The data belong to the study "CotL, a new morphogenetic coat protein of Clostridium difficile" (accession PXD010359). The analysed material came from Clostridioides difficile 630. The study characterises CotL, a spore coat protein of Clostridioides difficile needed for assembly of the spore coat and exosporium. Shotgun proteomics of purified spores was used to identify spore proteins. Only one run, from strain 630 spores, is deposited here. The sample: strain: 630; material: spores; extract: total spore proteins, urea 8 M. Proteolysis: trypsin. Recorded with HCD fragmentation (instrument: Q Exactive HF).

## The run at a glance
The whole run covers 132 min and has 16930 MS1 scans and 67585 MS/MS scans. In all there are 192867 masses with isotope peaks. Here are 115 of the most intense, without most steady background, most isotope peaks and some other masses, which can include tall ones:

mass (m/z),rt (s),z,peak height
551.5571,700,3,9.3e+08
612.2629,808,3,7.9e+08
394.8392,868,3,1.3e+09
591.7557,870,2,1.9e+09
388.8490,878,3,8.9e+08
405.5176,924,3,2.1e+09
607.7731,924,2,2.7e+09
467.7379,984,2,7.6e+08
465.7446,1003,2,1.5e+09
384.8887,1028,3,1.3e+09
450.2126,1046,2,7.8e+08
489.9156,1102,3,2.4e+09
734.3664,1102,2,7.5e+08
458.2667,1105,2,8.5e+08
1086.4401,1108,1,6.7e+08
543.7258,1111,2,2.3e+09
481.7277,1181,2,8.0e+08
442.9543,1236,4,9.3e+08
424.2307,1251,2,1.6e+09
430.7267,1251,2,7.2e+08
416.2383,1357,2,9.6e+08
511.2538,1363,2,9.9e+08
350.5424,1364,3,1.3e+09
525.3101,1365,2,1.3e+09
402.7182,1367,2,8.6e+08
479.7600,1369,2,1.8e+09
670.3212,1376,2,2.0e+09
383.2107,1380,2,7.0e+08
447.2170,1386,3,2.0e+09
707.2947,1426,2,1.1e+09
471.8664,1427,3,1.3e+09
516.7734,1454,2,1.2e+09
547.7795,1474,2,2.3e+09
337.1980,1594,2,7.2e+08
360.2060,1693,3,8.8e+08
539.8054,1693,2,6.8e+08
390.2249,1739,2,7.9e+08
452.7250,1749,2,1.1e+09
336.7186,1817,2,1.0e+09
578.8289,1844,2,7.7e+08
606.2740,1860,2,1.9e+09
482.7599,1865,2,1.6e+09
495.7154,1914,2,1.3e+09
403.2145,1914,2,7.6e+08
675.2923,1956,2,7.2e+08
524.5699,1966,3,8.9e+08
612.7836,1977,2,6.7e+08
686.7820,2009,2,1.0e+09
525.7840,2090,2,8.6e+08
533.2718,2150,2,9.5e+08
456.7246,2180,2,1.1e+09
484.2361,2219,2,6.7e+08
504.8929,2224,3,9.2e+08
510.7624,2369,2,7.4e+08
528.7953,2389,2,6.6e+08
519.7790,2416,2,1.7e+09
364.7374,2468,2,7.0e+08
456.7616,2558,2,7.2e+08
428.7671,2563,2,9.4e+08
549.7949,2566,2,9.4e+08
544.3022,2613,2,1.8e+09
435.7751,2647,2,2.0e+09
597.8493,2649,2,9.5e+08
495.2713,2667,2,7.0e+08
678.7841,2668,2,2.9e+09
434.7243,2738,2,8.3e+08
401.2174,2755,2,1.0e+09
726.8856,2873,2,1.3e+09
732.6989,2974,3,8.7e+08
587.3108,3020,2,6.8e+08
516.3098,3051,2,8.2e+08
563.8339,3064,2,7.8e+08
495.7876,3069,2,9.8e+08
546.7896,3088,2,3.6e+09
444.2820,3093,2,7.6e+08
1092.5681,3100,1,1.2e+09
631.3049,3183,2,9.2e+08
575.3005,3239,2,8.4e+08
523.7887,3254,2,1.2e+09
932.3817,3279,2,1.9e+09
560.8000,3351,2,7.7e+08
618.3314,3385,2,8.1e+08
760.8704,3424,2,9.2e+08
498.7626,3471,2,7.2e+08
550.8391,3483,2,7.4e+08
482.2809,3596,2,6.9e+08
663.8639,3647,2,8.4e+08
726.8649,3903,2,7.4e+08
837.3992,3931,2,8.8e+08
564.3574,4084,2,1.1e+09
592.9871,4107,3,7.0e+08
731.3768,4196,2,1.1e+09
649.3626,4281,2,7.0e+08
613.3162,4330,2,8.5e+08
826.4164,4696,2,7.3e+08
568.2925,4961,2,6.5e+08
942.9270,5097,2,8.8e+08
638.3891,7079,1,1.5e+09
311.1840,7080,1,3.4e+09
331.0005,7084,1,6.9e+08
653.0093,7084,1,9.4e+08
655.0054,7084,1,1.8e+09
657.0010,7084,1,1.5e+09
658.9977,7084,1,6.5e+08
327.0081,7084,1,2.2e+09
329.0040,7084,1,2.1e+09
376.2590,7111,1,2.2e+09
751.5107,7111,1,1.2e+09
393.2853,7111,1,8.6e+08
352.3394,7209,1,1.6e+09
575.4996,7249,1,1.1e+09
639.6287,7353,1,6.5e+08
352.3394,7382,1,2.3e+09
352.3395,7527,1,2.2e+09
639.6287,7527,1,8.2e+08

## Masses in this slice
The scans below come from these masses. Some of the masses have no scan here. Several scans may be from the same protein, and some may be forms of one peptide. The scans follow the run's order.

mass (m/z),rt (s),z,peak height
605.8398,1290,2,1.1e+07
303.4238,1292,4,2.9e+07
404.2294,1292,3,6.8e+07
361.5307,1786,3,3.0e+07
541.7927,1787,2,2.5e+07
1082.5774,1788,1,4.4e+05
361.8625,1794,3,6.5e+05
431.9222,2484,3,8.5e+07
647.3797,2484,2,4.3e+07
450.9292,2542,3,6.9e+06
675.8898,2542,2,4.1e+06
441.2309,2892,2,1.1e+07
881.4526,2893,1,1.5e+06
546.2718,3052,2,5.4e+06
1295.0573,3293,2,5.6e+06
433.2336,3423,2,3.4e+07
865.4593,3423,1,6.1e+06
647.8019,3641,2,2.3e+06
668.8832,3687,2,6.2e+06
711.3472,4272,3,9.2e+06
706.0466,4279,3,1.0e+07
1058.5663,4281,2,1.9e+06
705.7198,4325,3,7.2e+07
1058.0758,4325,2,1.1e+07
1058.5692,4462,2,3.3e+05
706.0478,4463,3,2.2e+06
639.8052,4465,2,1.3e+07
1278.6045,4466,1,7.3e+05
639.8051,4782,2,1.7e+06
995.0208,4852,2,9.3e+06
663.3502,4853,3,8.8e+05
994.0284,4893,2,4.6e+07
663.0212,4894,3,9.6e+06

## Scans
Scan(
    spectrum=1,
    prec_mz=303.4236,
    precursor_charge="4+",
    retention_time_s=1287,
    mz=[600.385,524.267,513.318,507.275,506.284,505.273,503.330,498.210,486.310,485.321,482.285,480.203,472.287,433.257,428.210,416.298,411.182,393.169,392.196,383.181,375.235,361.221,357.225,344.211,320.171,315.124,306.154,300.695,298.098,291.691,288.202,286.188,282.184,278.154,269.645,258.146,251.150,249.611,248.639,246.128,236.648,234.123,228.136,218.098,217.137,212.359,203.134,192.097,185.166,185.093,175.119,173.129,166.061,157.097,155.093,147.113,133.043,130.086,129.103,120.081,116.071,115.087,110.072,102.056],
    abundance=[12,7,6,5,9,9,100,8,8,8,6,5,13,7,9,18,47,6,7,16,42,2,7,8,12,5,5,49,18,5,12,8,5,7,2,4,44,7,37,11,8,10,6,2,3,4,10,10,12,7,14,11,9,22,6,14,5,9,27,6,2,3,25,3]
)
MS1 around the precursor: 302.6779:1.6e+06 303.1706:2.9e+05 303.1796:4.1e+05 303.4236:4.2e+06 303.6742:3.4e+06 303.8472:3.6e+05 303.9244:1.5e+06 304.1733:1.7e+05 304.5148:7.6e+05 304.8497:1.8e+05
Candidate peptides:
1. IHC[Carbamidomethyl]ISPSIRK, probability 99%
Protein: Bifunctional carbon monoxide dehydrogenase/acetyl-CoA synthase, methyltransferase subunit (CD630_07270, Q189S6)
Annotated peaks:
110.072 imm(H)
129.103 y1-H2O
130.086 y1-NH3
133.043 imm(C(cam))
147.113 y1
157.097 SP-CO internal
185.093 SP internal
251.150 b2
286.188 y2-NH3
291.691 y5-H2O(2+)
298.098 HC[Carbamidomethyl] internal
300.695 y5(2+)
306.154 b5(2+)
344.211 y6(2+)
357.225 SIR internal
393.169 b3-H2O
411.182 b3
416.298 y3
485.321 y4-H2O
498.210 HC[Carbamidomethyl]IS internal
503.330 y4
524.267 b4
600.385 y5

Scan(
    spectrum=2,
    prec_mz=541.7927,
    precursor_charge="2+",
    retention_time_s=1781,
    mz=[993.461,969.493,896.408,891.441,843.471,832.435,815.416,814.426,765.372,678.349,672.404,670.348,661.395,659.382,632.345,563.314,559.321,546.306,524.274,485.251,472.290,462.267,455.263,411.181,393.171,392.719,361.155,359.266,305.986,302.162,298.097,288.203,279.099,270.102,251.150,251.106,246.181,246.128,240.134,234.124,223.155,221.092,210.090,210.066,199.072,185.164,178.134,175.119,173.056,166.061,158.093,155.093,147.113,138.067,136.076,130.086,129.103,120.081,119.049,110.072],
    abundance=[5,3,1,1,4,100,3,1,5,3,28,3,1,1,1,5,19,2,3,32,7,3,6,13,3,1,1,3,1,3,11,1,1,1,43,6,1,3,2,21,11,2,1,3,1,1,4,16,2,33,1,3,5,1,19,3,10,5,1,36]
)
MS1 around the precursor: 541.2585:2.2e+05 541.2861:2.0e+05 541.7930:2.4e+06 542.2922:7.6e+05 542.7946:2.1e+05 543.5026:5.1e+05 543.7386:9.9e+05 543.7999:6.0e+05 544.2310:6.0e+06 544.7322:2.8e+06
Against scan 1, the neutral mass is about 128.09 Da lighter. Recurring here: that scan's b2 and b3. Shifted by that mass: that scan's y3 to 288.203 (y2 here), y5 to 472.290 (y4 here).
Candidate peptides:
1. IHC[Carbamidomethyl]ISPSIR, probability 99%
Protein: Bifunctional carbon monoxide dehydrogenase/acetyl-CoA synthase, methyltransferase subunit (CD630_07270, Q189S6)
Annotated peaks:
110.072 imm(H)
158.093 y1-NH3
175.119 y1
223.155 a2
251.150 b2
270.102 HC[Carbamidomethyl]-CO internal
288.203 y2
298.097 HC[Carbamidomethyl] internal
361.155 C[Carbamidomethyl]IS internal
393.171 b3-H2O
411.181 b3
455.263 y4-NH3
472.290 y4
485.251 y8(2+)
559.321 y5
672.404 y6
814.426 y7-H2O
815.416 y7-NH3
832.435 y7
969.493 y8

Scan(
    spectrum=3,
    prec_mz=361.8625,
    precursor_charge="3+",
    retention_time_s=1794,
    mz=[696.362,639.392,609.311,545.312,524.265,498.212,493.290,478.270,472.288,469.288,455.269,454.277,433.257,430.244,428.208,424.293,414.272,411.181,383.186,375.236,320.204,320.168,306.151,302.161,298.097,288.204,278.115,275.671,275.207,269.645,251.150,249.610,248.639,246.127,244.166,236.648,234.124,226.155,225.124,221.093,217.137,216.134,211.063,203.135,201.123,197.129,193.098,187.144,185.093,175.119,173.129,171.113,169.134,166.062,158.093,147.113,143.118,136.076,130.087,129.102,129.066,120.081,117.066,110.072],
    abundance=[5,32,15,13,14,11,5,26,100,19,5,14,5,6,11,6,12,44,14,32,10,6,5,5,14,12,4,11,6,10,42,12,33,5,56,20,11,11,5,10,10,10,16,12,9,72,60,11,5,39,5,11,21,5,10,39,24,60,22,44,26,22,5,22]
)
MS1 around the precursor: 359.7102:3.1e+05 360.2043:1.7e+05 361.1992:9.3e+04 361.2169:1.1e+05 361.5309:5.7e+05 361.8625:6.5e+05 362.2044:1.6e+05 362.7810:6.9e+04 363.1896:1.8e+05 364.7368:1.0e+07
Candidate peptides:
1. IHC[Carbamidomethyl]ISPSIR picked at isotope +1, probability 90%
Protein: Bifunctional carbon monoxide dehydrogenase/acetyl-CoA synthase, methyltransferase subunit (CD630_07270, Q189S6)
Annotated peaks:
110.072 imm(H)
158.093 y1-NH3
175.119 y1
236.648 y4(2+)
251.150 b2
288.204 y2
306.151 b5(2+)
375.236 y3
383.186 a3
411.181 b3
454.277 y4-H2O
472.288 y4
498.212 HC[Carbamidomethyl]IS internal
524.265 b4

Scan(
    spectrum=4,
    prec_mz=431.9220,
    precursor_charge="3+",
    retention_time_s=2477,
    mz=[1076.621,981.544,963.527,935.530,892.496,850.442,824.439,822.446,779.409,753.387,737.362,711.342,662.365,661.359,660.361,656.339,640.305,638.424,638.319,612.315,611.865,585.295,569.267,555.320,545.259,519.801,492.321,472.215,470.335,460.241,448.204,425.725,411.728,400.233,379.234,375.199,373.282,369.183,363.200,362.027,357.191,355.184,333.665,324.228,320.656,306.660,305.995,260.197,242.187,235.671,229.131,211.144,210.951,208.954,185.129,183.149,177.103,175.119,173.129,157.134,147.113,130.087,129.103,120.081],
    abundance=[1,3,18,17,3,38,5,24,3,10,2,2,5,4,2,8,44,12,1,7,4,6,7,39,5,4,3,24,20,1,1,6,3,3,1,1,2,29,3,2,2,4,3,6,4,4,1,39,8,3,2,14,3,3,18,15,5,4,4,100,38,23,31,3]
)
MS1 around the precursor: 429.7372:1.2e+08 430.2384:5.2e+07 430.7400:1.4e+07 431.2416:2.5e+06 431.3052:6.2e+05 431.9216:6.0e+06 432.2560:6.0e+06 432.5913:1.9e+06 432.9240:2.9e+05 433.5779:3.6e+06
Candidate peptides:
1. ALAERDPAPILK, probability 99%
Protein: Bifunctional carbon monoxide dehydrogenase/acetyl-CoA synthase, methyltransferase subunit (CD630_07270, Q189S6)
Annotated peaks:
129.103 y1-H2O
130.087 y1-NH3
147.113 y1
157.134 a2
183.149 PI-CO internal
185.129 b2
211.144 PI internal
235.671 y4(2+)
242.187 y2-H2O
260.197 y2
324.228 PIL internal
357.191 AER internal
373.282 y3
379.234 PAPI internal
470.335 y4
472.215 AERD internal
492.321 PAPIL internal
519.801 y9(2+)
555.320 y10(2+)
611.865 y11(2+)
638.424 y6
656.339 b6
753.387 b7

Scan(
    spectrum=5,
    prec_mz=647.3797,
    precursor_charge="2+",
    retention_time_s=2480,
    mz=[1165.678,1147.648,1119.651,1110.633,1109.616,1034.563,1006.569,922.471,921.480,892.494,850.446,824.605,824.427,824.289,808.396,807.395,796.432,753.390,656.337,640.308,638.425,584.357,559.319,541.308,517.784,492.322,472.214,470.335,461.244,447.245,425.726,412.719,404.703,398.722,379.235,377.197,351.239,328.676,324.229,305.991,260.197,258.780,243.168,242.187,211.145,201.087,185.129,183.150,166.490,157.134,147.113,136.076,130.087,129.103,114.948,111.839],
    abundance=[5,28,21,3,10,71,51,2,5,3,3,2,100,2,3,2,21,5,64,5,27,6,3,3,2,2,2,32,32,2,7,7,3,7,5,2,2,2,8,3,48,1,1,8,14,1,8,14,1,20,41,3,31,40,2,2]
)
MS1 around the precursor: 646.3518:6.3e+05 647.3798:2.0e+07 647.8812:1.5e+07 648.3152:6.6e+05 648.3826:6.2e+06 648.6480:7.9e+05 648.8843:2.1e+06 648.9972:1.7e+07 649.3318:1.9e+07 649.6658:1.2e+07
Same neutral mass as scan 4, at another charge and at about the same time. Recurring here: scan 4's b2, b6, b7, y1, y2, y4 and y6.
Candidate peptides:
1. ALAERDPAPILK, probability 98%
Protein: Bifunctional carbon monoxide dehydrogenase/acetyl-CoA synthase, methyltransferase subunit (CD630_07270, Q189S6)
Annotated peaks:
129.103 y1-H2O
130.087 y1-NH3
147.113 y1
157.134 a2
183.150 PI-CO internal
185.129 b2
201.087 AE internal
211.145 PI internal
242.187 y2-H2O
243.168 y2-NH3
260.197 y2
324.229 PIL internal
328.676 b6(2+)
377.197 b7(2+)
379.235 PAPI internal
412.719 b8(2+)
461.244 b9(2+)
470.335 y4
472.214 AERD internal
492.322 PAPIL internal
517.784 b10(2+)
541.308 b5
638.425 y6
656.337 b6
753.390 b7
796.432 a8
807.395 b8-NH3
824.427 b8
921.480 b9
1006.569 a10
1034.563 b10
1119.651 a11
1147.648 b11

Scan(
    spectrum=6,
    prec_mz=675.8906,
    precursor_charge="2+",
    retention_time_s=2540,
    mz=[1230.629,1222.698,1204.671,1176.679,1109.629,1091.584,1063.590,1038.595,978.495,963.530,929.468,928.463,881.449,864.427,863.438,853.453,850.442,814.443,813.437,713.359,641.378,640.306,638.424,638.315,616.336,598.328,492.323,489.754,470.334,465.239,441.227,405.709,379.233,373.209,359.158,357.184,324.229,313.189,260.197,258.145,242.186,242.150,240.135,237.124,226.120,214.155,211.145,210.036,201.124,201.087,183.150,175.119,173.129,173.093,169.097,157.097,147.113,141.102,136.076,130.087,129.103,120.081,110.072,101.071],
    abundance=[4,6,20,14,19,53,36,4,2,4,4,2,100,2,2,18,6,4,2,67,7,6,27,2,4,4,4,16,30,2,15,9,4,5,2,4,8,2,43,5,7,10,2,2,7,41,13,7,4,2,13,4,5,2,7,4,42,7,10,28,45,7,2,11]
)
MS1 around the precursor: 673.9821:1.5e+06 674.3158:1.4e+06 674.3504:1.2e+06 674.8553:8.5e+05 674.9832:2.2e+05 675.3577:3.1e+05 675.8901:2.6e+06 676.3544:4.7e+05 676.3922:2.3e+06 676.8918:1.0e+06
Against scan 5, this peptide measures about 57.02 Da heavier. Shared peaks include scan 5's y1, y2, y4 and y6. Moved by the same mass, divided by the ion's charge: scan 5's b2 to 242.150, b5 to 598.328, b6 to 713.359, b6(2+) to 357.184, b7(2+) to 405.709.
Candidate peptides:
1. [Carbamidomethyl]-ALAERDPAPILK, probability 70%
2. something unlisted, probability 30%
Protein: Bifunctional carbon monoxide dehydrogenase/acetyl-CoA synthase, methyltransferase subunit (CD630_07270, Q189S6), if the peptide is right
Annotated peaks:
101.071 a1
129.103 y1-H2O
130.087 y1-NH3
141.102 PA-CO internal
147.113 y1
169.097 PA internal
173.093 AE-CO internal
183.150 PI-CO internal
201.087 AE internal
211.145 PI internal
214.155 a2
242.150 b2
242.186 y2-H2O
260.197 y2
313.189 b3
324.229 PIL internal
357.184 b6(2+)
379.233 PAPI internal
405.709 b7(2+)
441.227 b8(2+)
470.334 y4
489.754 b9(2+)
598.328 b5
638.424 y6
713.359 b6
853.453 a8
863.438 b8-H2O
864.427 b8-NH3
881.449 b8
978.495 b9
1038.595 y9
1063.590 a10
1091.584 b10
1109.629 y10
1176.679 a11
1204.671 b11

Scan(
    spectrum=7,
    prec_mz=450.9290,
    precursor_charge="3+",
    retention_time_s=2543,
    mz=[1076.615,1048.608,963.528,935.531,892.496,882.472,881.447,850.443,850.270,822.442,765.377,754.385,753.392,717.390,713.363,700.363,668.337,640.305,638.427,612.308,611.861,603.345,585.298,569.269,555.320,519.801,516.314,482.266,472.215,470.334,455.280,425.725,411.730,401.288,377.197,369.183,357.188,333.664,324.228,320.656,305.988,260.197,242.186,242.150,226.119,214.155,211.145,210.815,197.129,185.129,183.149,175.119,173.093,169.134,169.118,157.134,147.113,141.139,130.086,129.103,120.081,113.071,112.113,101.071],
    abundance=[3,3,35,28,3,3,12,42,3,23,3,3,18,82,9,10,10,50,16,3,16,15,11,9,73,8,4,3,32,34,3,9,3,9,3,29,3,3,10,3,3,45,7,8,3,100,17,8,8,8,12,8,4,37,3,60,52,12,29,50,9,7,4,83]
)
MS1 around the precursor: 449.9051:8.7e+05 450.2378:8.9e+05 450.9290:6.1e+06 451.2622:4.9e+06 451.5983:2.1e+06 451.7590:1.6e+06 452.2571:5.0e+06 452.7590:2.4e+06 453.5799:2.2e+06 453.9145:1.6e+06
Against scan 5, this peptide measures about 57.02 Da heavier. Recurring here: that scan's y1, y2, y4 and y6. Shifted by that mass: scan 5's b2 to 242.150, b6 to 713.363, b8 to 881.447.
Candidate peptides:
1. [Carbamidomethyl]-ALAERDPAPILK, probability 85%
2. something unlisted, probability 15%
Protein: Bifunctional carbon monoxide dehydrogenase/acetyl-CoA synthase, methyltransferase subunit (CD630_07270, Q189S6)
Annotated peaks:
101.071 a1
129.103 y1-H2O
130.086 y1-NH3
147.113 y1
157.134 LA-CO internal
183.149 PI-CO internal
185.129 LA internal
211.145 PI internal
214.155 a2
242.150 b2
242.186 y2-H2O
260.197 y2
324.228 PIL internal
357.188 AER internal
455.280 y8(2+)
470.334 y4
472.215 AERD internal
519.801 y9(2+)
555.320 y10(2+)
603.345 y11-NH3(2+)
611.861 y11(2+)
638.427 y6
713.363 b6
881.447 b8

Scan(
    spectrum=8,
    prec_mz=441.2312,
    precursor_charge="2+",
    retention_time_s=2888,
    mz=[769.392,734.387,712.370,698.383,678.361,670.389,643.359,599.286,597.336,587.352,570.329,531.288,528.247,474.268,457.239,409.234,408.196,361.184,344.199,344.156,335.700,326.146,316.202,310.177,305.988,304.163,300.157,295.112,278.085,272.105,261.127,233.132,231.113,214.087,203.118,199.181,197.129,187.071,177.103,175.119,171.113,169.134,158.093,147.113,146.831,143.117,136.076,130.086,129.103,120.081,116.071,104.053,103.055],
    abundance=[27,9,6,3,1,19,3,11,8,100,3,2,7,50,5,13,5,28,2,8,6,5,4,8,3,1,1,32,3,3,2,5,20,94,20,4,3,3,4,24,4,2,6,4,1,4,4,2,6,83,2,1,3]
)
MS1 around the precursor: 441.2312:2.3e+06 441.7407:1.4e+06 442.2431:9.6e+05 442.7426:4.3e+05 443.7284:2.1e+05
Candidate peptides:
1. FM[Oxidation]IIGER, probability 99%
Protein: Bifunctional carbon monoxide dehydrogenase/acetyl-CoA synthase, methyltransferase subunit (CD630_07270, Q189S6)
Annotated peaks:
104.053 imm(M)
120.081 imm(F)
143.117 IG-CO internal
158.093 y1-NH3
171.113 IG internal
175.119 y1
187.071 GE internal
231.113 b2-CH4SO
233.132 M[Oxidation]I-CO internal
261.127 M[Oxidation]I internal
295.112 b2
300.157 IGE internal
304.163 y2
344.156 y3-NH3
344.199 b3-CH4SO
361.184 y3
408.196 b3
409.234 parent-CH4SO(2+)
457.239 y4-NH3
474.268 y4
570.329 y5-NH3
587.352 y5
670.389 y6-CH4SO
734.387 y6

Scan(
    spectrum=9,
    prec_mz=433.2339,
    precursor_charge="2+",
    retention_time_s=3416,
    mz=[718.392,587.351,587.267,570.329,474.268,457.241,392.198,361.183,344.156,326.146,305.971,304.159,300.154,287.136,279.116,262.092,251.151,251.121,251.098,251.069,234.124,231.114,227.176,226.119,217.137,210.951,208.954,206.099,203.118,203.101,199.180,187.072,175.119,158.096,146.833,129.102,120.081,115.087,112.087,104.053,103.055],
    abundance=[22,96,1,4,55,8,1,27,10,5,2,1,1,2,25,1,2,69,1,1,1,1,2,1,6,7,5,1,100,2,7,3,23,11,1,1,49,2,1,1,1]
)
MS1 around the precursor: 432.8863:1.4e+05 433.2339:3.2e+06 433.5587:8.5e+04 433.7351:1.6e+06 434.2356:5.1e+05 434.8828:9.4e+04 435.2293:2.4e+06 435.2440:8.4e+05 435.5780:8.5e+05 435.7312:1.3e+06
Relative to scan 8, this peptide measures about 15.99 Da lighter. The peaks in common include that scan's y1, y2, y3, y4 and y5. Moved by the same mass: scan 8's b2 to 279.116, b3 to 392.198, y6 to 718.392.
Candidate peptides:
1. FMIIGER, probability 99%
Protein: Bifunctional carbon monoxide dehydrogenase/acetyl-CoA synthase, methyltransferase subunit (CD630_07270, Q189S6)
Annotated peaks:
104.053 imm(M)
112.087 imm(R-NH3)
120.081 imm(F)
175.119 y1
187.072 GE internal
199.180 II-CO internal
227.176 II internal
251.121 a2
279.116 b2
287.136 y2-NH3
300.154 IGE internal
304.159 y2
344.156 y3-NH3
361.183 y3
392.198 b3
457.241 y4-NH3
474.268 y4
570.329 y5-NH3
587.351 y5
718.392 y6

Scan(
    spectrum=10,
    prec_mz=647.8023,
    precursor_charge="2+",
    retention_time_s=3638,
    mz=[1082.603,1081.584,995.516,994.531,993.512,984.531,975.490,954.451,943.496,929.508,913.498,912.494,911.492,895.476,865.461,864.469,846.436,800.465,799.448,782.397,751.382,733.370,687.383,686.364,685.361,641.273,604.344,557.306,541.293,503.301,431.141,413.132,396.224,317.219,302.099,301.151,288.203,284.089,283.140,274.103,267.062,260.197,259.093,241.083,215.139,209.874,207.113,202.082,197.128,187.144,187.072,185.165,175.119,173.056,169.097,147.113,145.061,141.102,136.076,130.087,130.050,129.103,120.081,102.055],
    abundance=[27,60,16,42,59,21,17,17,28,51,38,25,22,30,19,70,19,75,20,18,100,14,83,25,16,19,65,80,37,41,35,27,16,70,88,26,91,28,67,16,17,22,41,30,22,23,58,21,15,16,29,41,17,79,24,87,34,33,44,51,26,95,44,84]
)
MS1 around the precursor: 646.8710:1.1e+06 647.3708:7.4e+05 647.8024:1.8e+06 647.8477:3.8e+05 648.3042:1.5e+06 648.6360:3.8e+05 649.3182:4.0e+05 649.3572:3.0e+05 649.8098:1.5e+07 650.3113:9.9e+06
Candidate peptides:
1. DGEEIM[Oxidation]TWGIK, probability 99%
Protein: Bifunctional carbon monoxide dehydrogenase/acetyl-CoA synthase, methyltransferase subunit (CD630_07270, Q189S6)
Annotated peaks:
102.055 imm(E)
129.103 y1-H2O
130.087 y1-NH3
145.061 a2
147.113 y1
173.056 b2
260.197 y2
274.103 a3
284.089 b3-H2O
302.099 b3
317.219 y3
413.132 b4-H2O
431.141 b4
503.301 y4
604.344 y5
687.383 y6-CH4SO
733.370 y6-H2O
751.382 y6
800.465 y7-CH4SO
864.469 y7
929.508 y8-CH4SO
975.490 y8-H2O
993.512 y8

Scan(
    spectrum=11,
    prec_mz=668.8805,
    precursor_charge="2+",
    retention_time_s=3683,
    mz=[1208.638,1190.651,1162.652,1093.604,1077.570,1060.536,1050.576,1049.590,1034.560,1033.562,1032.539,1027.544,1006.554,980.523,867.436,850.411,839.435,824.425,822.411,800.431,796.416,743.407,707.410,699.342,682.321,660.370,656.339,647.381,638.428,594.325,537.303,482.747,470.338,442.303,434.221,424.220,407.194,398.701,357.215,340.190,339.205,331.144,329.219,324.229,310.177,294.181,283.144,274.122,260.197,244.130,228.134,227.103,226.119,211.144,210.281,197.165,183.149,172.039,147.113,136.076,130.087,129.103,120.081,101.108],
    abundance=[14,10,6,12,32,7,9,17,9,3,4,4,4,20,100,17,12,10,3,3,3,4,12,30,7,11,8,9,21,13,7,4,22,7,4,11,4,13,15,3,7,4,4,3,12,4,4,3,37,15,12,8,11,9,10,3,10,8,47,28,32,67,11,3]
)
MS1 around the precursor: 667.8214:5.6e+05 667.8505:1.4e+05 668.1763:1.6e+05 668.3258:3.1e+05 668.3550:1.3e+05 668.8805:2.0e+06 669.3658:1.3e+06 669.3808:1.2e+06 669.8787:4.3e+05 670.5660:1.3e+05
Compared with scan 7, the neutral mass is about 14.02 Da lighter. Recurring here: that scan's y1, y2, y4 and y6. Moved by the same mass: that scan's b2 to 228.134, b6 to 699.342, b8 to 867.436.
Candidate peptides:
1. [Carbamyl]-ALAERDPAPILK, probability 85%
2. something unlisted, probability 15%
Protein: Bifunctional carbon monoxide dehydrogenase/acetyl-CoA synthase, methyltransferase subunit (CD630_07270, Q189S6)
Annotated peaks:
101.108 imm(K)
129.103 y1-H2O
130.087 y1-NH3
147.113 y1
183.149 PI-CO internal
211.144 PI internal
228.134 b2
260.197 y2
324.229 PIL internal
398.701 b7(2+)
434.221 b8(2+)
470.338 y4
482.747 b9(2+)
638.428 y6
660.370 parent-NH3(2+)
682.321 b6-NH3
699.342 b6
839.435 a8
850.411 b8-NH3
867.436 b8
1060.536 b10-NH3
1077.570 b10
1162.652 a11
1190.651 b11

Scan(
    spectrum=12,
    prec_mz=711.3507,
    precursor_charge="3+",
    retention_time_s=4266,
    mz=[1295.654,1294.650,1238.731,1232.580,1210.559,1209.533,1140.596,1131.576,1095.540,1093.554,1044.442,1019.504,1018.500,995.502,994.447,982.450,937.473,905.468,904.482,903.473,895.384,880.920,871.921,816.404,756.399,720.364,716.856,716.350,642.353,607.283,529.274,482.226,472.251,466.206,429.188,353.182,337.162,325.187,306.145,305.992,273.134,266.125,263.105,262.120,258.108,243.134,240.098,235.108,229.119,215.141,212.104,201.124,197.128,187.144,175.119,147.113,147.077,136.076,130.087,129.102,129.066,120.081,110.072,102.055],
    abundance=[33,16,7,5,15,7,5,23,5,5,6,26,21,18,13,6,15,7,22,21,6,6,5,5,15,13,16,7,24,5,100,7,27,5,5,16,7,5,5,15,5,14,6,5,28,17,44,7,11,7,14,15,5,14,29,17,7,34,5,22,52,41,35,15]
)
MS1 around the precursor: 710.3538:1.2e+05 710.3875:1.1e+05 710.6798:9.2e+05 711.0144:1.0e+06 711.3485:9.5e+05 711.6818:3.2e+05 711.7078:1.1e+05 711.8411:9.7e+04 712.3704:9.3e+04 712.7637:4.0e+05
Candidate peptides:
1. EQLEAGAHYIDFNIGPAER picked at isotope +2, probability 99%
Protein: Bifunctional carbon monoxide dehydrogenase/acetyl-CoA synthase, methyltransferase subunit (CD630_07270, Q189S6)
Annotated peaks:
102.055 a1
110.072 imm(H)
120.081 imm(F)
129.066 AG internal
136.076 imm(Y)
175.119 y1
201.124 ID-CO internal
215.141 LE-CO internal
229.119 ID internal
235.108 DF-CO internal
240.098 b2-H2O
243.134 LE internal
258.108 b2
262.120 FN internal
263.105 DF internal
266.125 GAH internal
337.162 AGAH internal
353.182 b3-H2O
429.188 GAHY internal
472.251 y4
482.226 b4-H2O
529.274 y5
642.353 y6
716.350 y12(2+)
716.856 y12(2+) isotope
756.399 y7
871.921 y16-NH3(2+)
903.473 y8
904.482 y8 isotope
1018.500 y9
1019.504 y9 isotope
1131.576 y10
1209.533 b11-H2O
1210.559 b11-NH3
1294.650 y11
1295.654 y11 isotope

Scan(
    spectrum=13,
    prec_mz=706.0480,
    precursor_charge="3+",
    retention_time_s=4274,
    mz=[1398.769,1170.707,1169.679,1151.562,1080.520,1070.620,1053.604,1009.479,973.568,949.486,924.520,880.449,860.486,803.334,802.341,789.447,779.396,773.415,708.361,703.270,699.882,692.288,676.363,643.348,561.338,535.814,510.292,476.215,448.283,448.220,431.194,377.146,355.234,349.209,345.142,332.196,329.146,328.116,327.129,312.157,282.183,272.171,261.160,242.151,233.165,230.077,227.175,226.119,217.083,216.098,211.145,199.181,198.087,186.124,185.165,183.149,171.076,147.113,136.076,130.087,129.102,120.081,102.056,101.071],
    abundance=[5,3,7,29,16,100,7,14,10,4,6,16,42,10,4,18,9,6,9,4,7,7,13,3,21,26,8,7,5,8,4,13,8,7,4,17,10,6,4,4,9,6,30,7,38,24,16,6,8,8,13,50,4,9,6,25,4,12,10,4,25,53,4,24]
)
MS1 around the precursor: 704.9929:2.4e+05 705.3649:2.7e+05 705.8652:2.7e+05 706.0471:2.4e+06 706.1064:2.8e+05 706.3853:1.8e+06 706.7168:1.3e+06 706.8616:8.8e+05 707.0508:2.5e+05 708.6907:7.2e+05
Candidate peptides:
1. LLQSEFN[Deamidated]NVPIALDTANKK, probability 55%
2. LLQSEFNN[Deamidated]VPIALDTANKK, probability 45%
The peaks do not settle the modification site.
Protein: Bifunctional carbon monoxide dehydrogenase/acetyl-CoA synthase, methyltransferase subunit (CD630_07270, Q189S6)
Annotated peaks (top candidate):
101.071 imm(Q)
102.056 imm(E)
120.081 imm(F)
129.102 y1-H2O
130.087 y1-NH3
147.113 y1
183.149 PI-CO internal
198.087 QS-H2O internal
199.181 a2
211.145 PI internal
216.098 QS internal
217.083 SE internal
227.175 b2
230.077 N[Deamidated]N internal
242.151 LQ internal
282.183 PIA internal
327.129 QSE-H2O internal
329.146 N[Deamidated]NV internal
345.142 QSE internal
355.234 b3
377.146 FN[Deamidated]N internal
476.215 FN[Deamidated]NV internal
510.292 PIALD internal
535.814 y10(2+)
561.338 y5
676.363 y6
699.882 y13(2+)
773.415 y14(2+)
789.447 y7
860.486 y8
973.568 y9
1053.604 y10-NH3
1070.620 y10
1169.679 y11
1398.769 y13

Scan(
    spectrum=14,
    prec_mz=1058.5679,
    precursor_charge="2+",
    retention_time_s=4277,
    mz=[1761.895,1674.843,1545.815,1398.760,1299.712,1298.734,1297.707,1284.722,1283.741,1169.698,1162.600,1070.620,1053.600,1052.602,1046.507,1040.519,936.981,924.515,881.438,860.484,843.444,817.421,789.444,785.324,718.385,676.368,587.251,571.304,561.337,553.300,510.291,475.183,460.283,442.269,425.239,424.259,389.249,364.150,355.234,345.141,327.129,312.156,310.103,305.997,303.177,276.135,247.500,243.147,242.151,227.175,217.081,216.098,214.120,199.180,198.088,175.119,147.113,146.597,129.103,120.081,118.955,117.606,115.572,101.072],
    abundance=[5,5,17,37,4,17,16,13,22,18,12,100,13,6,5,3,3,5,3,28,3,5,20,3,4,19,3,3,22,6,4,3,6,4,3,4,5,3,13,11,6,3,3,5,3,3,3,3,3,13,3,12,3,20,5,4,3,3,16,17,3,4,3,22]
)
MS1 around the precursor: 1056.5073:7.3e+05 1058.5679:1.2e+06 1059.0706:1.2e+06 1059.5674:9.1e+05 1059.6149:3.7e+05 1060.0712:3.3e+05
Candidate peptides:
1. LLQSEFN[Deamidated]NVPIALDTANKK, probability 65%
2. LLQSEFNN[Deamidated]VPIALDTANKK, probability 35%
The peaks do not settle the modification site.
Protein: Bifunctional carbon monoxide dehydrogenase/acetyl-CoA synthase, methyltransferase subunit (CD630_07270, Q189S6)
Annotated peaks (top candidate):
101.072 imm(Q)
120.081 imm(F)
129.103 y1-H2O
147.113 y1
198.088 QS-H2O internal
199.180 a2
214.120 NV internal
216.098 QS internal
217.081 SE internal
227.175 b2
242.151 LQ internal
243.147 NK internal
327.129 QSE-H2O internal
345.141 QSE internal
355.234 b3
364.150 SEF internal
389.249 y3
424.259 b4-H2O
425.239 b4-NH3
442.269 b4
460.283 y4
510.291 PIALD internal
553.300 b5-H2O
561.337 y5
571.304 b5
676.368 y6
718.385 b6
789.444 y7
843.444 y8-NH3
860.484 y8
881.438 y16(2+)
936.981 y17-NH3(2+)
1046.507 b9
1052.602 y10-H2O
1053.600 y10-NH3
1070.620 y10
1169.698 y11
1283.741 y12
1398.760 y13
1545.815 y14
1674.843 y15
1761.895 y16

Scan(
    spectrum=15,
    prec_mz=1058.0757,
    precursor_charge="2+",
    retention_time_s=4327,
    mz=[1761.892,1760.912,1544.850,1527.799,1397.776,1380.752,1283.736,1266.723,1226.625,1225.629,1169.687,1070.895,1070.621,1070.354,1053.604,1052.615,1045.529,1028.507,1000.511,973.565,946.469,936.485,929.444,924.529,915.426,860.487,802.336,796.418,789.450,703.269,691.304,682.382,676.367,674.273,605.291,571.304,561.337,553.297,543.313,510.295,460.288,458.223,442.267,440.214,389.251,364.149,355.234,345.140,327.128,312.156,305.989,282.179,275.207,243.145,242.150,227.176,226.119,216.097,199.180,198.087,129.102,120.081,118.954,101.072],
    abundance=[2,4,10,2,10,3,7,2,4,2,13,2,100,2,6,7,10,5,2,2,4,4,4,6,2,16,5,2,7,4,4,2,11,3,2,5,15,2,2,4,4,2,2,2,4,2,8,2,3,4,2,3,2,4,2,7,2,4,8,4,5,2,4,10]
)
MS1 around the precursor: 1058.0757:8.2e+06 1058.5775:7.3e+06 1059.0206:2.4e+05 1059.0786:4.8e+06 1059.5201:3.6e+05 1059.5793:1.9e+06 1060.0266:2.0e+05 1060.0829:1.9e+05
Candidate peptides:
1. LLQSEFNNVPIALDTANKK, probability 99%
Protein: Bifunctional carbon monoxide dehydrogenase/acetyl-CoA synthase, methyltransferase subunit (CD630_07270, Q189S6)
Annotated peaks:
101.072 imm(Q)
120.081 imm(F)
129.102 y1-H2O
198.087 QS-H2O internal
199.180 a2
216.097 QS internal
227.176 b2
242.150 LQ internal
243.145 NK internal
275.207 y2
282.179 PIA internal
327.128 QSE-H2O internal
345.140 QSE internal
355.234 b3
364.149 SEF internal
389.251 y3
442.267 b4
458.223 LQSE internal
460.288 y4
510.295 PIALD internal
543.313 a5
553.297 b5-H2O
561.337 y5
571.304 b5
676.367 y6
789.450 y7
860.487 y8
929.444 b8-NH3
936.485 y17-NH3(2+)
946.469 b8
973.565 y9
1028.507 b9-NH3
1045.529 b9
1052.615 y10-H2O
1053.604 y10-NH3
1070.621 y10
1169.687 y11
1266.723 y12-NH3
1283.736 y12
1380.752 y13-NH3
1397.776 y13
1527.799 y14-NH3
1544.850 y14
1760.912 y16

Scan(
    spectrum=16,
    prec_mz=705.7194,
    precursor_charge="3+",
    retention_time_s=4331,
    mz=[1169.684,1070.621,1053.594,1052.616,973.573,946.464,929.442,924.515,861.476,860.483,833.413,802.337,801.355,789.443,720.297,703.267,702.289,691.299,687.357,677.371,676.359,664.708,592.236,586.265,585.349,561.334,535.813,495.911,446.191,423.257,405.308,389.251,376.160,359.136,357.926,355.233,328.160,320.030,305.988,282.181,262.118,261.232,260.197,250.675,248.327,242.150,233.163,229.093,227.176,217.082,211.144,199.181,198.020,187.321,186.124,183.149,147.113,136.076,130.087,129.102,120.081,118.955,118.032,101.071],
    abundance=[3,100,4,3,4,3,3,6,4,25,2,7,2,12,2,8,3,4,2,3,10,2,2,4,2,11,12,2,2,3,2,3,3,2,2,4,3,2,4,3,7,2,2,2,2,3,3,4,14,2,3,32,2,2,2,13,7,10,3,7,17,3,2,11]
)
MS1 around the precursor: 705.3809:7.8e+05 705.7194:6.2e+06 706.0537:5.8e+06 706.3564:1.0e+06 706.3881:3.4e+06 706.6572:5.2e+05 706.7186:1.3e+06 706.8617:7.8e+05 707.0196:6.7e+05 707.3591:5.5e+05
Same neutral mass as scan 15, in a different charge state and at about the same time. Recurring here: that scan's y3, y5, y6, y7, y8, y9, y10 and y11.
Candidate peptides:
1. LLQSEFNNVPIALDTANKK, probability 99%
Protein: Bifunctional carbon monoxide dehydrogenase/acetyl-CoA synthase, methyltransferase subunit (CD630_07270, Q189S6)
Annotated peaks:
101.071 imm(Q)
120.081 imm(F)
129.102 y1-H2O
130.087 y1-NH3
147.113 y1
183.149 PI-CO internal
199.181 a2
211.144 PI internal
217.082 SE internal
227.176 b2
229.093 NN internal
242.150 LQ internal
262.118 FN internal
282.181 PIA internal
328.160 NNV internal
355.233 b3
376.160 FNN internal
389.251 y3
535.813 y10(2+)
561.334 y5
585.349 y11(2+)
676.359 y6
789.443 y7
860.483 y8
929.442 b8-NH3
946.464 b8
973.573 y9
1052.616 y10-H2O
1053.594 y10-NH3
1070.621 y10
1169.684 y11

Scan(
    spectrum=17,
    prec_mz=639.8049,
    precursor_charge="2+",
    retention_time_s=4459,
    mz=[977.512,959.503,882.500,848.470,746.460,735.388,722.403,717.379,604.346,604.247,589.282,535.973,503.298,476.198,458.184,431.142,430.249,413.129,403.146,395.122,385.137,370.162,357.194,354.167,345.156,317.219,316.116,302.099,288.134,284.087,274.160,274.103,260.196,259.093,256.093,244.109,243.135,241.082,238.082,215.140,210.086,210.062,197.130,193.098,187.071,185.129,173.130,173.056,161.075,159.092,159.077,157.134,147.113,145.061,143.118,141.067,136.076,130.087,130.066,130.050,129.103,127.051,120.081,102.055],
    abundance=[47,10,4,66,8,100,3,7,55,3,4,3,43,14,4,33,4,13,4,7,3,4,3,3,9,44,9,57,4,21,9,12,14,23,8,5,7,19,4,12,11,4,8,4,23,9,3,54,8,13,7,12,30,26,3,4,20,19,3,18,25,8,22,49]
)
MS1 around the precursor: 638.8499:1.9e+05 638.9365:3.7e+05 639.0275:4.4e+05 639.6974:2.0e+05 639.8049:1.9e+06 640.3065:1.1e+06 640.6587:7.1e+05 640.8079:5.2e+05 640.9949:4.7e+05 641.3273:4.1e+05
Compared with scan 10, the neutral mass is about 15.99 Da lighter. The peaks in common include scan 10's b2, b3, b4, y1, y2, y3, y4 and y5. Moved by the same mass: that scan's y6 to 735.388, y7 to 848.470, y8 to 977.512.
Candidate peptides:
1. DGEEIMTWGIK, probability 99%
Protein: Bifunctional carbon monoxide dehydrogenase/acetyl-CoA synthase, methyltransferase subunit (CD630_07270, Q189S6)
Annotated peaks:
102.055 imm(E)
129.103 y1-H2O
130.087 y1-NH3
145.061 a2
147.113 y1
159.077 GE-CO internal
159.092 imm(W)
173.056 b2
187.071 GE internal
215.140 EI-CO internal
241.082 EE-H2O internal
243.135 EI internal
244.109 WG internal
259.093 EE internal
260.196 y2
274.103 a3
284.087 b3-H2O
288.134 TW internal
302.099 b3
316.116 GEE internal
317.219 y3
345.156 TWG internal
357.194 WGI internal
403.146 a4
413.129 b4-H2O
431.142 b4
476.198 MTWG internal
503.298 y4
604.346 y5
717.379 y6-H2O
735.388 y6
848.470 y7
959.503 y8-H2O
977.512 y8

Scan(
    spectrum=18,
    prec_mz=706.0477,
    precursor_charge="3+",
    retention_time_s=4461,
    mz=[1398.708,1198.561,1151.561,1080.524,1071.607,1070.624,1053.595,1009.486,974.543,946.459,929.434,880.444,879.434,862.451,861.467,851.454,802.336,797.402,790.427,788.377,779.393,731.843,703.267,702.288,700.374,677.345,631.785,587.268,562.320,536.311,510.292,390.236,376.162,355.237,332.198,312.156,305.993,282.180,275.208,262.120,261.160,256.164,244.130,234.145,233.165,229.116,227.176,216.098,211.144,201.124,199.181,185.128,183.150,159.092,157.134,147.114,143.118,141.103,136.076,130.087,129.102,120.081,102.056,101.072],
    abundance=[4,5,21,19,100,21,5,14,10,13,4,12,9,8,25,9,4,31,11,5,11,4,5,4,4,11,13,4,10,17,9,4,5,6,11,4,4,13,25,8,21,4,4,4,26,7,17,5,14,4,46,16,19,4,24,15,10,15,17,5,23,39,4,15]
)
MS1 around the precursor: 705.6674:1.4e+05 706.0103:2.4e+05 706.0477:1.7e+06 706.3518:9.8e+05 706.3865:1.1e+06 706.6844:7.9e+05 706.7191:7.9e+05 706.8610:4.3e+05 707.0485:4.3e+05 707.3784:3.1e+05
Relative to scan 15, the neutral mass is about 0.98 Da heavier. Shared peaks include that scan's b2, b3, b8 and y2. Moved by the same mass: that scan's y3 to 390.236, y5 to 562.320, y6 to 677.345, y7 to 790.427, y8 to 861.467.
Candidate peptides:
1. LLQSEFNNVPIALDTAN[Deamidated]KK, probability 99%
Protein: Bifunctional carbon monoxide dehydrogenase/acetyl-CoA synthase, methyltransferase subunit (CD630_07270, Q189S6)
Annotated peaks:
101.072 imm(Q)
102.056 imm(E)
120.081 imm(F)
129.102 y1-H2O
130.087 y1-NH3
147.114 y1
157.134 IA-CO internal
183.150 PI-CO internal
185.128 IA internal
199.181 a2
201.124 LD-CO internal
211.144 PI internal
216.098 QS internal
227.176 b2
229.116 LD internal
244.130 N[Deamidated]K internal
262.120 FN internal
275.208 y2
282.180 PIA internal
355.237 b3
376.162 FNN internal
390.236 y3
510.292 PIALD internal
536.311 y10(2+)
562.320 y5
677.345 y6
700.374 parent-NH3(3+)
790.427 y7
861.467 y8
929.434 b8-NH3
946.459 b8
974.543 y9
1053.595 y10-H2O
1071.607 y10

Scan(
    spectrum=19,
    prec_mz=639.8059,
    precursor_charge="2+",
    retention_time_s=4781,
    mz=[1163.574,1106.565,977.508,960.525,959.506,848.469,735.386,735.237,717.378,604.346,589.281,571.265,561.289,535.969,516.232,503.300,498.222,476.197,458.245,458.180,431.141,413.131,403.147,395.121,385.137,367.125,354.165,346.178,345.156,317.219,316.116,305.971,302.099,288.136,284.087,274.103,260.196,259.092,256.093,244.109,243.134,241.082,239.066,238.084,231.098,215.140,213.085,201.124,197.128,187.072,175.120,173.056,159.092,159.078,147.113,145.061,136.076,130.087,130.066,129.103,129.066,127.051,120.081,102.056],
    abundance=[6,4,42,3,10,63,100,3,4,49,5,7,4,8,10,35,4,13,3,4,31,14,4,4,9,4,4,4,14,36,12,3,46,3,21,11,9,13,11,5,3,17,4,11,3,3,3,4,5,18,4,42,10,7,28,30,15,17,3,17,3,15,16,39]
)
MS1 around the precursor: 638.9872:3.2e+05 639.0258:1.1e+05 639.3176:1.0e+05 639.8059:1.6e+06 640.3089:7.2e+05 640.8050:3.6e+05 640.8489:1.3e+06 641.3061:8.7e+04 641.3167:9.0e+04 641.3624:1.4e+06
Same precursor as scan 17, but 5 min later. The peaks in common include that scan's y1, y2, y3, y4, y5, y6, y7 and y8.
Candidate peptides:
1. DGEEIMTWGIK, probability 99%
Protein: Bifunctional carbon monoxide dehydrogenase/acetyl-CoA synthase, methyltransferase subunit (CD630_07270, Q189S6)
Annotated peaks:
102.056 imm(E)
129.103 y1-H2O
130.087 y1-NH3
145.061 a2
147.113 y1
159.078 GE-CO internal
159.092 imm(W)
173.056 b2
187.072 GE internal
215.140 EI-CO internal
231.098 EE-CO internal
241.082 EE-H2O internal
243.134 EI internal
244.109 WG internal
259.092 EE internal
260.196 y2
274.103 a3
284.087 b3-H2O
288.136 TW internal
302.099 b3
316.116 GEE internal
317.219 y3
345.156 TWG internal
346.178 IMT internal
403.147 a4
413.131 b4-H2O
431.141 b4
476.197 MTWG internal
503.300 y4
604.346 y5
717.378 y6-H2O
735.386 y6
848.469 y7
959.506 y8-H2O
977.508 y8
1106.565 y9
1163.574 y10

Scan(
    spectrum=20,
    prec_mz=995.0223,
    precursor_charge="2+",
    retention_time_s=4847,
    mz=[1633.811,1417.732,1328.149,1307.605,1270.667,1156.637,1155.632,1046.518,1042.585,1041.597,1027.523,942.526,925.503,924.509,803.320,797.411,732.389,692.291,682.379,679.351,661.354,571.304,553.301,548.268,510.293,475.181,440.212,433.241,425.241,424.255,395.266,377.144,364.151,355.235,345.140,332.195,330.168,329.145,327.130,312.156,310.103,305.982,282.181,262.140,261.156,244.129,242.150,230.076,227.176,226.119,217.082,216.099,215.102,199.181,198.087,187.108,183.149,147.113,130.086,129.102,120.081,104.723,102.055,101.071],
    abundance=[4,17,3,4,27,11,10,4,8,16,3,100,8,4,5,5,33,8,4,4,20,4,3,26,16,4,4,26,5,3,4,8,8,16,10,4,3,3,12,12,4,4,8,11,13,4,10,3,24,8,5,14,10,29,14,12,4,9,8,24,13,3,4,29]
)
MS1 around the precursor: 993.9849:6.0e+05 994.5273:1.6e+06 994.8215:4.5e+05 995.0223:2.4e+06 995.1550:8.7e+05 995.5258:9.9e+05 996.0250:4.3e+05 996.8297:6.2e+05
Candidate peptides:
1. LLQSEFN[Deamidated]NVPIALDTANK picked at isotope +1, probability 60%
2. LLQSEFNN[Deamidated]VPIALDTANK picked at isotope +1, probability 30%
Protein: Bifunctional carbon monoxide dehydrogenase/acetyl-CoA synthase, methyltransferase subunit (CD630_07270, Q189S6)
Annotated peaks (top candidate):
101.071 imm(Q)
102.055 imm(E)
120.081 imm(F)
129.102 y1-H2O
130.086 y1-NH3
147.113 y1
198.087 QS-H2O internal
199.181 a2
216.099 QS internal
217.082 SE internal
227.176 b2
230.076 N[Deamidated]N internal
242.150 LQ internal
244.129 y2-NH3
261.156 y2
282.181 PIA internal
312.156 LDT-H2O internal
327.130 QSE-H2O internal
329.145 N[Deamidated]NV internal
330.168 LDT internal
332.195 y3
345.140 QSE internal
355.235 b3
364.151 SEF internal
377.144 FN[Deamidated]N internal
395.266 PIAL internal
424.255 b4-H2O
425.241 b4-NH3
433.241 y4
510.293 PIALD internal
548.268 y5
553.301 b5-H2O
571.304 b5
661.354 y6
732.389 y7
924.509 y9-H2O
925.503 y9-NH3
942.526 y9
1041.597 y10
1046.518 b9
1155.632 y11
1156.637 y11 isotope
1270.667 y12
1417.732 y13
1633.811 y15

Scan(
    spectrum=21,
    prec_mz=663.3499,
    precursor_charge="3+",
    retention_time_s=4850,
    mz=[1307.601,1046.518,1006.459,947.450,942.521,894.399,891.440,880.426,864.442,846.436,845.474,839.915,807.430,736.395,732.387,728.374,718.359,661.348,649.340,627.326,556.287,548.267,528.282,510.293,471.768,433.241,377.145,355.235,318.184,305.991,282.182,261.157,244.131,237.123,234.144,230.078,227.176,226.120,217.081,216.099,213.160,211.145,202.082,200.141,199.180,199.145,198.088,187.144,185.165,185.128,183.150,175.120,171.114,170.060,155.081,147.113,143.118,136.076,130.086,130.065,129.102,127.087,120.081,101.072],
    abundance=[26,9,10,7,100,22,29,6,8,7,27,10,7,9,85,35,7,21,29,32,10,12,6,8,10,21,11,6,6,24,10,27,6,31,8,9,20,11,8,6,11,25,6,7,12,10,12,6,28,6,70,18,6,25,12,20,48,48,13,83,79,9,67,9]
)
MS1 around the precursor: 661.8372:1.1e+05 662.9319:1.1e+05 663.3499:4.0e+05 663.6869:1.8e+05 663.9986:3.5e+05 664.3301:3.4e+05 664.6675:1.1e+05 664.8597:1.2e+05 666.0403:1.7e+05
Candidate peptides:
1. LLQSEFN[Deamidated]NVPIALDTANK, probability 45%
2. LLQSEFNN[Deamidated]VPIALDTANK, probability 45%
Protein: Bifunctional carbon monoxide dehydrogenase/acetyl-CoA synthase, methyltransferase subunit (CD630_07270, Q189S6)
Annotated peaks (top candidate):
101.072 imm(Q)
120.081 imm(F)
129.102 y1-H2O
130.086 y1-NH3
147.113 y1
199.180 a2
227.176 b2
244.131 y2-NH3
261.157 y2
282.182 PIA internal
355.235 b3
377.145 FN[Deamidated]N internal
433.241 y4
471.768 y9(2+)
510.293 PIALD internal
548.267 y5
627.326 y12-NH3(2+)
661.348 y6
732.387 y7
845.474 y8
942.521 y9
947.450 b8
1046.518 b9

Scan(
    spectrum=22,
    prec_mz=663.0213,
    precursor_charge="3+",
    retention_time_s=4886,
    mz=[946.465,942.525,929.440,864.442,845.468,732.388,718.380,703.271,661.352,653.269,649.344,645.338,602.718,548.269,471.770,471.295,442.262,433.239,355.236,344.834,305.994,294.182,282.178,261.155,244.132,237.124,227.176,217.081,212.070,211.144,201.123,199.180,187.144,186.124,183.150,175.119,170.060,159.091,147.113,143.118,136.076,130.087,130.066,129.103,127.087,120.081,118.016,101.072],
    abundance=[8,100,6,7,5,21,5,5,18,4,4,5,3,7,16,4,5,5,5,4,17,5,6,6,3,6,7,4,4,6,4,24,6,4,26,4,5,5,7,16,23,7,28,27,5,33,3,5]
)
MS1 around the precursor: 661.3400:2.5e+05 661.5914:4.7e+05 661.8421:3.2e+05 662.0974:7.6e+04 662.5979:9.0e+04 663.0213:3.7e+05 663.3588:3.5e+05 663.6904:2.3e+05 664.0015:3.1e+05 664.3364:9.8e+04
Compared with scan 16, the neutral mass is about 128.09 Da lighter. Recurring here: that scan's b2, b3, b8 and y1. Moved by the same mass: scan 16's y3 to 261.155 (y2 here), y5 to 433.239 (y4 here), y6 to 548.269 (y5 here), y7 to 661.352 (y6 here), y8 to 732.388 (y7 here).
Candidate peptides:
1. LLQSEFNNVPIALDTANK, probability 99%
Protein: Bifunctional carbon monoxide dehydrogenase/acetyl-CoA synthase, methyltransferase subunit (CD630_07270, Q189S6)
Annotated peaks:
101.072 imm(Q)
120.081 imm(F)
129.103 y1-H2O
130.087 y1-NH3
147.113 y1
183.150 PI-CO internal
199.180 a2
211.144 PI internal
217.081 SE internal
227.176 b2
244.132 y2-NH3
261.155 y2
355.236 b3
433.239 y4
442.262 b4
471.770 y9(2+)
548.269 y5
661.352 y6
718.380 b6
732.388 y7
845.468 y8
929.440 b8-NH3
942.525 y9
946.465 b8

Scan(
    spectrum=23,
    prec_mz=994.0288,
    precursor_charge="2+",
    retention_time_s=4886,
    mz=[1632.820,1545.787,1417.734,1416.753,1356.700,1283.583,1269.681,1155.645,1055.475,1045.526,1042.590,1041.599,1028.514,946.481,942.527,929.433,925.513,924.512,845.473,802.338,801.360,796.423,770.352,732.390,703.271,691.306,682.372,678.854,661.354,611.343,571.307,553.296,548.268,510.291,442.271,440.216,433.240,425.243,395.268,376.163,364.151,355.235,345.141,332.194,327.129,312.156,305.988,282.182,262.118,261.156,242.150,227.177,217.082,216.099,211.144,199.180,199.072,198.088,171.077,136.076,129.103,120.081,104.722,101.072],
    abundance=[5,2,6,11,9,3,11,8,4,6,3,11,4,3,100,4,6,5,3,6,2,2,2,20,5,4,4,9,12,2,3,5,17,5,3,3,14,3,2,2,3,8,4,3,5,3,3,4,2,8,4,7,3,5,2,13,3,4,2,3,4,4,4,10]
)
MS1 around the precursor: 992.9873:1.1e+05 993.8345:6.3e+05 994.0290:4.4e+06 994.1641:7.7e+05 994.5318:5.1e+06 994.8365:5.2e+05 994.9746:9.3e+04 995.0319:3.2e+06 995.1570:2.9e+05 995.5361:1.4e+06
Same neutral mass as scan 22, in a different charge state and at about the same time. The peaks in common include that scan's b4, y2, y4, y5, y6, y7, y8 and y9.
Candidate peptides:
1. LLQSEFNNVPIALDTANK, probability 99%
Protein: Bifunctional carbon monoxide dehydrogenase/acetyl-CoA synthase, methyltransferase subunit (CD630_07270, Q189S6)
Annotated peaks:
101.072 imm(Q)
120.081 imm(F)
129.103 y1-H2O
198.088 QS-H2O internal
199.072 SE-H2O internal
199.180 a2
211.144 PI internal
216.099 QS internal
217.082 SE internal
227.177 b2
242.150 LQ internal
261.156 y2
262.118 FN internal
282.182 PIA internal
327.129 QSE-H2O internal
332.194 y3
345.141 QSE internal
355.235 b3
364.151 SEF internal
376.163 FNN internal
395.268 PIAL internal
425.243 b4-NH3
433.240 y4
442.271 b4
510.291 PIALD internal
548.268 y5
553.296 b5-H2O
571.307 b5
611.343 PIALDT internal
661.354 y6
732.390 y7
845.473 y8
924.512 y9-H2O
925.513 y9-NH3
929.433 b8-NH3
942.527 y9
1028.514 b9-NH3
1041.599 y10
1045.526 b9
1155.645 y11
1269.681 y12
1416.753 y13
1545.787 y14
1632.820 y15

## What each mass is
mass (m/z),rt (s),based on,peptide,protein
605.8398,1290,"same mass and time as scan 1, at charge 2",IHC[Carbamidomethyl]ISPSIRK,"Bifunctional carbon monoxide dehydrogenase/acetyl-CoA synthase, methyltransferase subunit (Q189S6)"
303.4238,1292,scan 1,IHC[Carbamidomethyl]ISPSIRK,"Bifunctional carbon monoxide dehydrogenase/acetyl-CoA synthase, methyltransferase subunit (Q189S6)"
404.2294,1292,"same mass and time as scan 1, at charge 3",IHC[Carbamidomethyl]ISPSIRK,"Bifunctional carbon monoxide dehydrogenase/acetyl-CoA synthase, methyltransferase subunit (Q189S6)"
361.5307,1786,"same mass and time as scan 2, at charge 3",IHC[Carbamidomethyl]ISPSIR,"Bifunctional carbon monoxide dehydrogenase/acetyl-CoA synthase, methyltransferase subunit (Q189S6)"
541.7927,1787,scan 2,IHC[Carbamidomethyl]ISPSIR,"Bifunctional carbon monoxide dehydrogenase/acetyl-CoA synthase, methyltransferase subunit (Q189S6)"
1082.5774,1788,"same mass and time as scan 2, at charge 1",IHC[Carbamidomethyl]ISPSIR,"Bifunctional carbon monoxide dehydrogenase/acetyl-CoA synthase, methyltransferase subunit (Q189S6)"
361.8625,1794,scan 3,IHC[Carbamidomethyl]ISPSIR picked at isotope +1,"Bifunctional carbon monoxide dehydrogenase/acetyl-CoA synthase, methyltransferase subunit (Q189S6)"
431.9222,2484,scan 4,ALAERDPAPILK,"Bifunctional carbon monoxide dehydrogenase/acetyl-CoA synthase, methyltransferase subunit (Q189S6)"
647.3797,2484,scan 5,ALAERDPAPILK,"Bifunctional carbon monoxide dehydrogenase/acetyl-CoA synthase, methyltransferase subunit (Q189S6)"
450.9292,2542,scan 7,[Carbamidomethyl]-ALAERDPAPILK,"Bifunctional carbon monoxide dehydrogenase/acetyl-CoA synthase, methyltransferase subunit (Q189S6)"
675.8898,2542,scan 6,[Carbamidomethyl]-ALAERDPAPILK (uncertain),"Bifunctional carbon monoxide dehydrogenase/acetyl-CoA synthase, methyltransferase subunit (Q189S6), if the peptide is right"
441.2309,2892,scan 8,FM[Oxidation]IIGER,"Bifunctional carbon monoxide dehydrogenase/acetyl-CoA synthase, methyltransferase subunit (Q189S6)"
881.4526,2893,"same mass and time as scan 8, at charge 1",FM[Oxidation]IIGER,"Bifunctional carbon monoxide dehydrogenase/acetyl-CoA synthase, methyltransferase subunit (Q189S6)"
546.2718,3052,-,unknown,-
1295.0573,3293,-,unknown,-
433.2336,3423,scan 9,FMIIGER,"Bifunctional carbon monoxide dehydrogenase/acetyl-CoA synthase, methyltransferase subunit (Q189S6)"
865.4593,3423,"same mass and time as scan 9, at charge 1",FMIIGER,"Bifunctional carbon monoxide dehydrogenase/acetyl-CoA synthase, methyltransferase subunit (Q189S6)"
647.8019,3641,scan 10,DGEEIM[Oxidation]TWGIK,"Bifunctional carbon monoxide dehydrogenase/acetyl-CoA synthase, methyltransferase subunit (Q189S6)"
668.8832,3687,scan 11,[Carbamyl]-ALAERDPAPILK,"Bifunctional carbon monoxide dehydrogenase/acetyl-CoA synthase, methyltransferase subunit (Q189S6)"
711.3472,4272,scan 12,EQLEAGAHYIDFNIGPAER picked at isotope +2,"Bifunctional carbon monoxide dehydrogenase/acetyl-CoA synthase, methyltransferase subunit (Q189S6)"
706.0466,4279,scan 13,LLQSEFN[Deamidated]NVPIALDTANKK (site uncertain),"Bifunctional carbon monoxide dehydrogenase/acetyl-CoA synthase, methyltransferase subunit (Q189S6)"
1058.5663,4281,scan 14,LLQSEFN[Deamidated]NVPIALDTANKK (site uncertain),"Bifunctional carbon monoxide dehydrogenase/acetyl-CoA synthase, methyltransferase subunit (Q189S6)"
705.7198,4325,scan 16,LLQSEFNNVPIALDTANKK,"Bifunctional carbon monoxide dehydrogenase/acetyl-CoA synthase, methyltransferase subunit (Q189S6)"
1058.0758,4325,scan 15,LLQSEFNNVPIALDTANKK,"Bifunctional carbon monoxide dehydrogenase/acetyl-CoA synthase, methyltransferase subunit (Q189S6)"
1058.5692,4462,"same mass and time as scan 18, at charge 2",LLQSEFNNVPIALDTAN[Deamidated]KK,"Bifunctional carbon monoxide dehydrogenase/acetyl-CoA synthase, methyltransferase subunit (Q189S6)"
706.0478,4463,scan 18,LLQSEFNNVPIALDTAN[Deamidated]KK,"Bifunctional carbon monoxide dehydrogenase/acetyl-CoA synthase, methyltransferase subunit (Q189S6)"
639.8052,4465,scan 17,DGEEIMTWGIK,"Bifunctional carbon monoxide dehydrogenase/acetyl-CoA synthase, methyltransferase subunit (Q189S6)"
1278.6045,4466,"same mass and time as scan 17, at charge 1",DGEEIMTWGIK,"Bifunctional carbon monoxide dehydrogenase/acetyl-CoA synthase, methyltransferase subunit (Q189S6)"
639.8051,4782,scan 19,DGEEIMTWGIK,"Bifunctional carbon monoxide dehydrogenase/acetyl-CoA synthase, methyltransferase subunit (Q189S6)"
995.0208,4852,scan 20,LLQSEFN[Deamidated]NVPIALDTANK picked at isotope +1 (uncertain),"Bifunctional carbon monoxide dehydrogenase/acetyl-CoA synthase, methyltransferase subunit (Q189S6)"
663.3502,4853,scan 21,LLQSEFN[Deamidated]NVPIALDTANK (uncertain),"Bifunctional carbon monoxide dehydrogenase/acetyl-CoA synthase, methyltransferase subunit (Q189S6)"
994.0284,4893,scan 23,LLQSEFNNVPIALDTANK,"Bifunctional carbon monoxide dehydrogenase/acetyl-CoA synthase, methyltransferase subunit (Q189S6)"
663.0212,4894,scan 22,LLQSEFNNVPIALDTANK,"Bifunctional carbon monoxide dehydrogenase/acetyl-CoA synthase, methyltransferase subunit (Q189S6)"

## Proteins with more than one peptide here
- Scans 1, 2, 3, 4, 5, 7, 8, 9, 10, 11, 12, 13, 14, 15, 16, 17, 18, 19, 20, 21, 22 and 23: 8 peptides of Bifunctional carbon monoxide dehydrogenase/acetyl-CoA synthase, methyltransferase subunit (CD630_07270, Q189S6). These scans cover residues 4-32 and 36-84 of its 268 residues. Scan 6 may belong here too.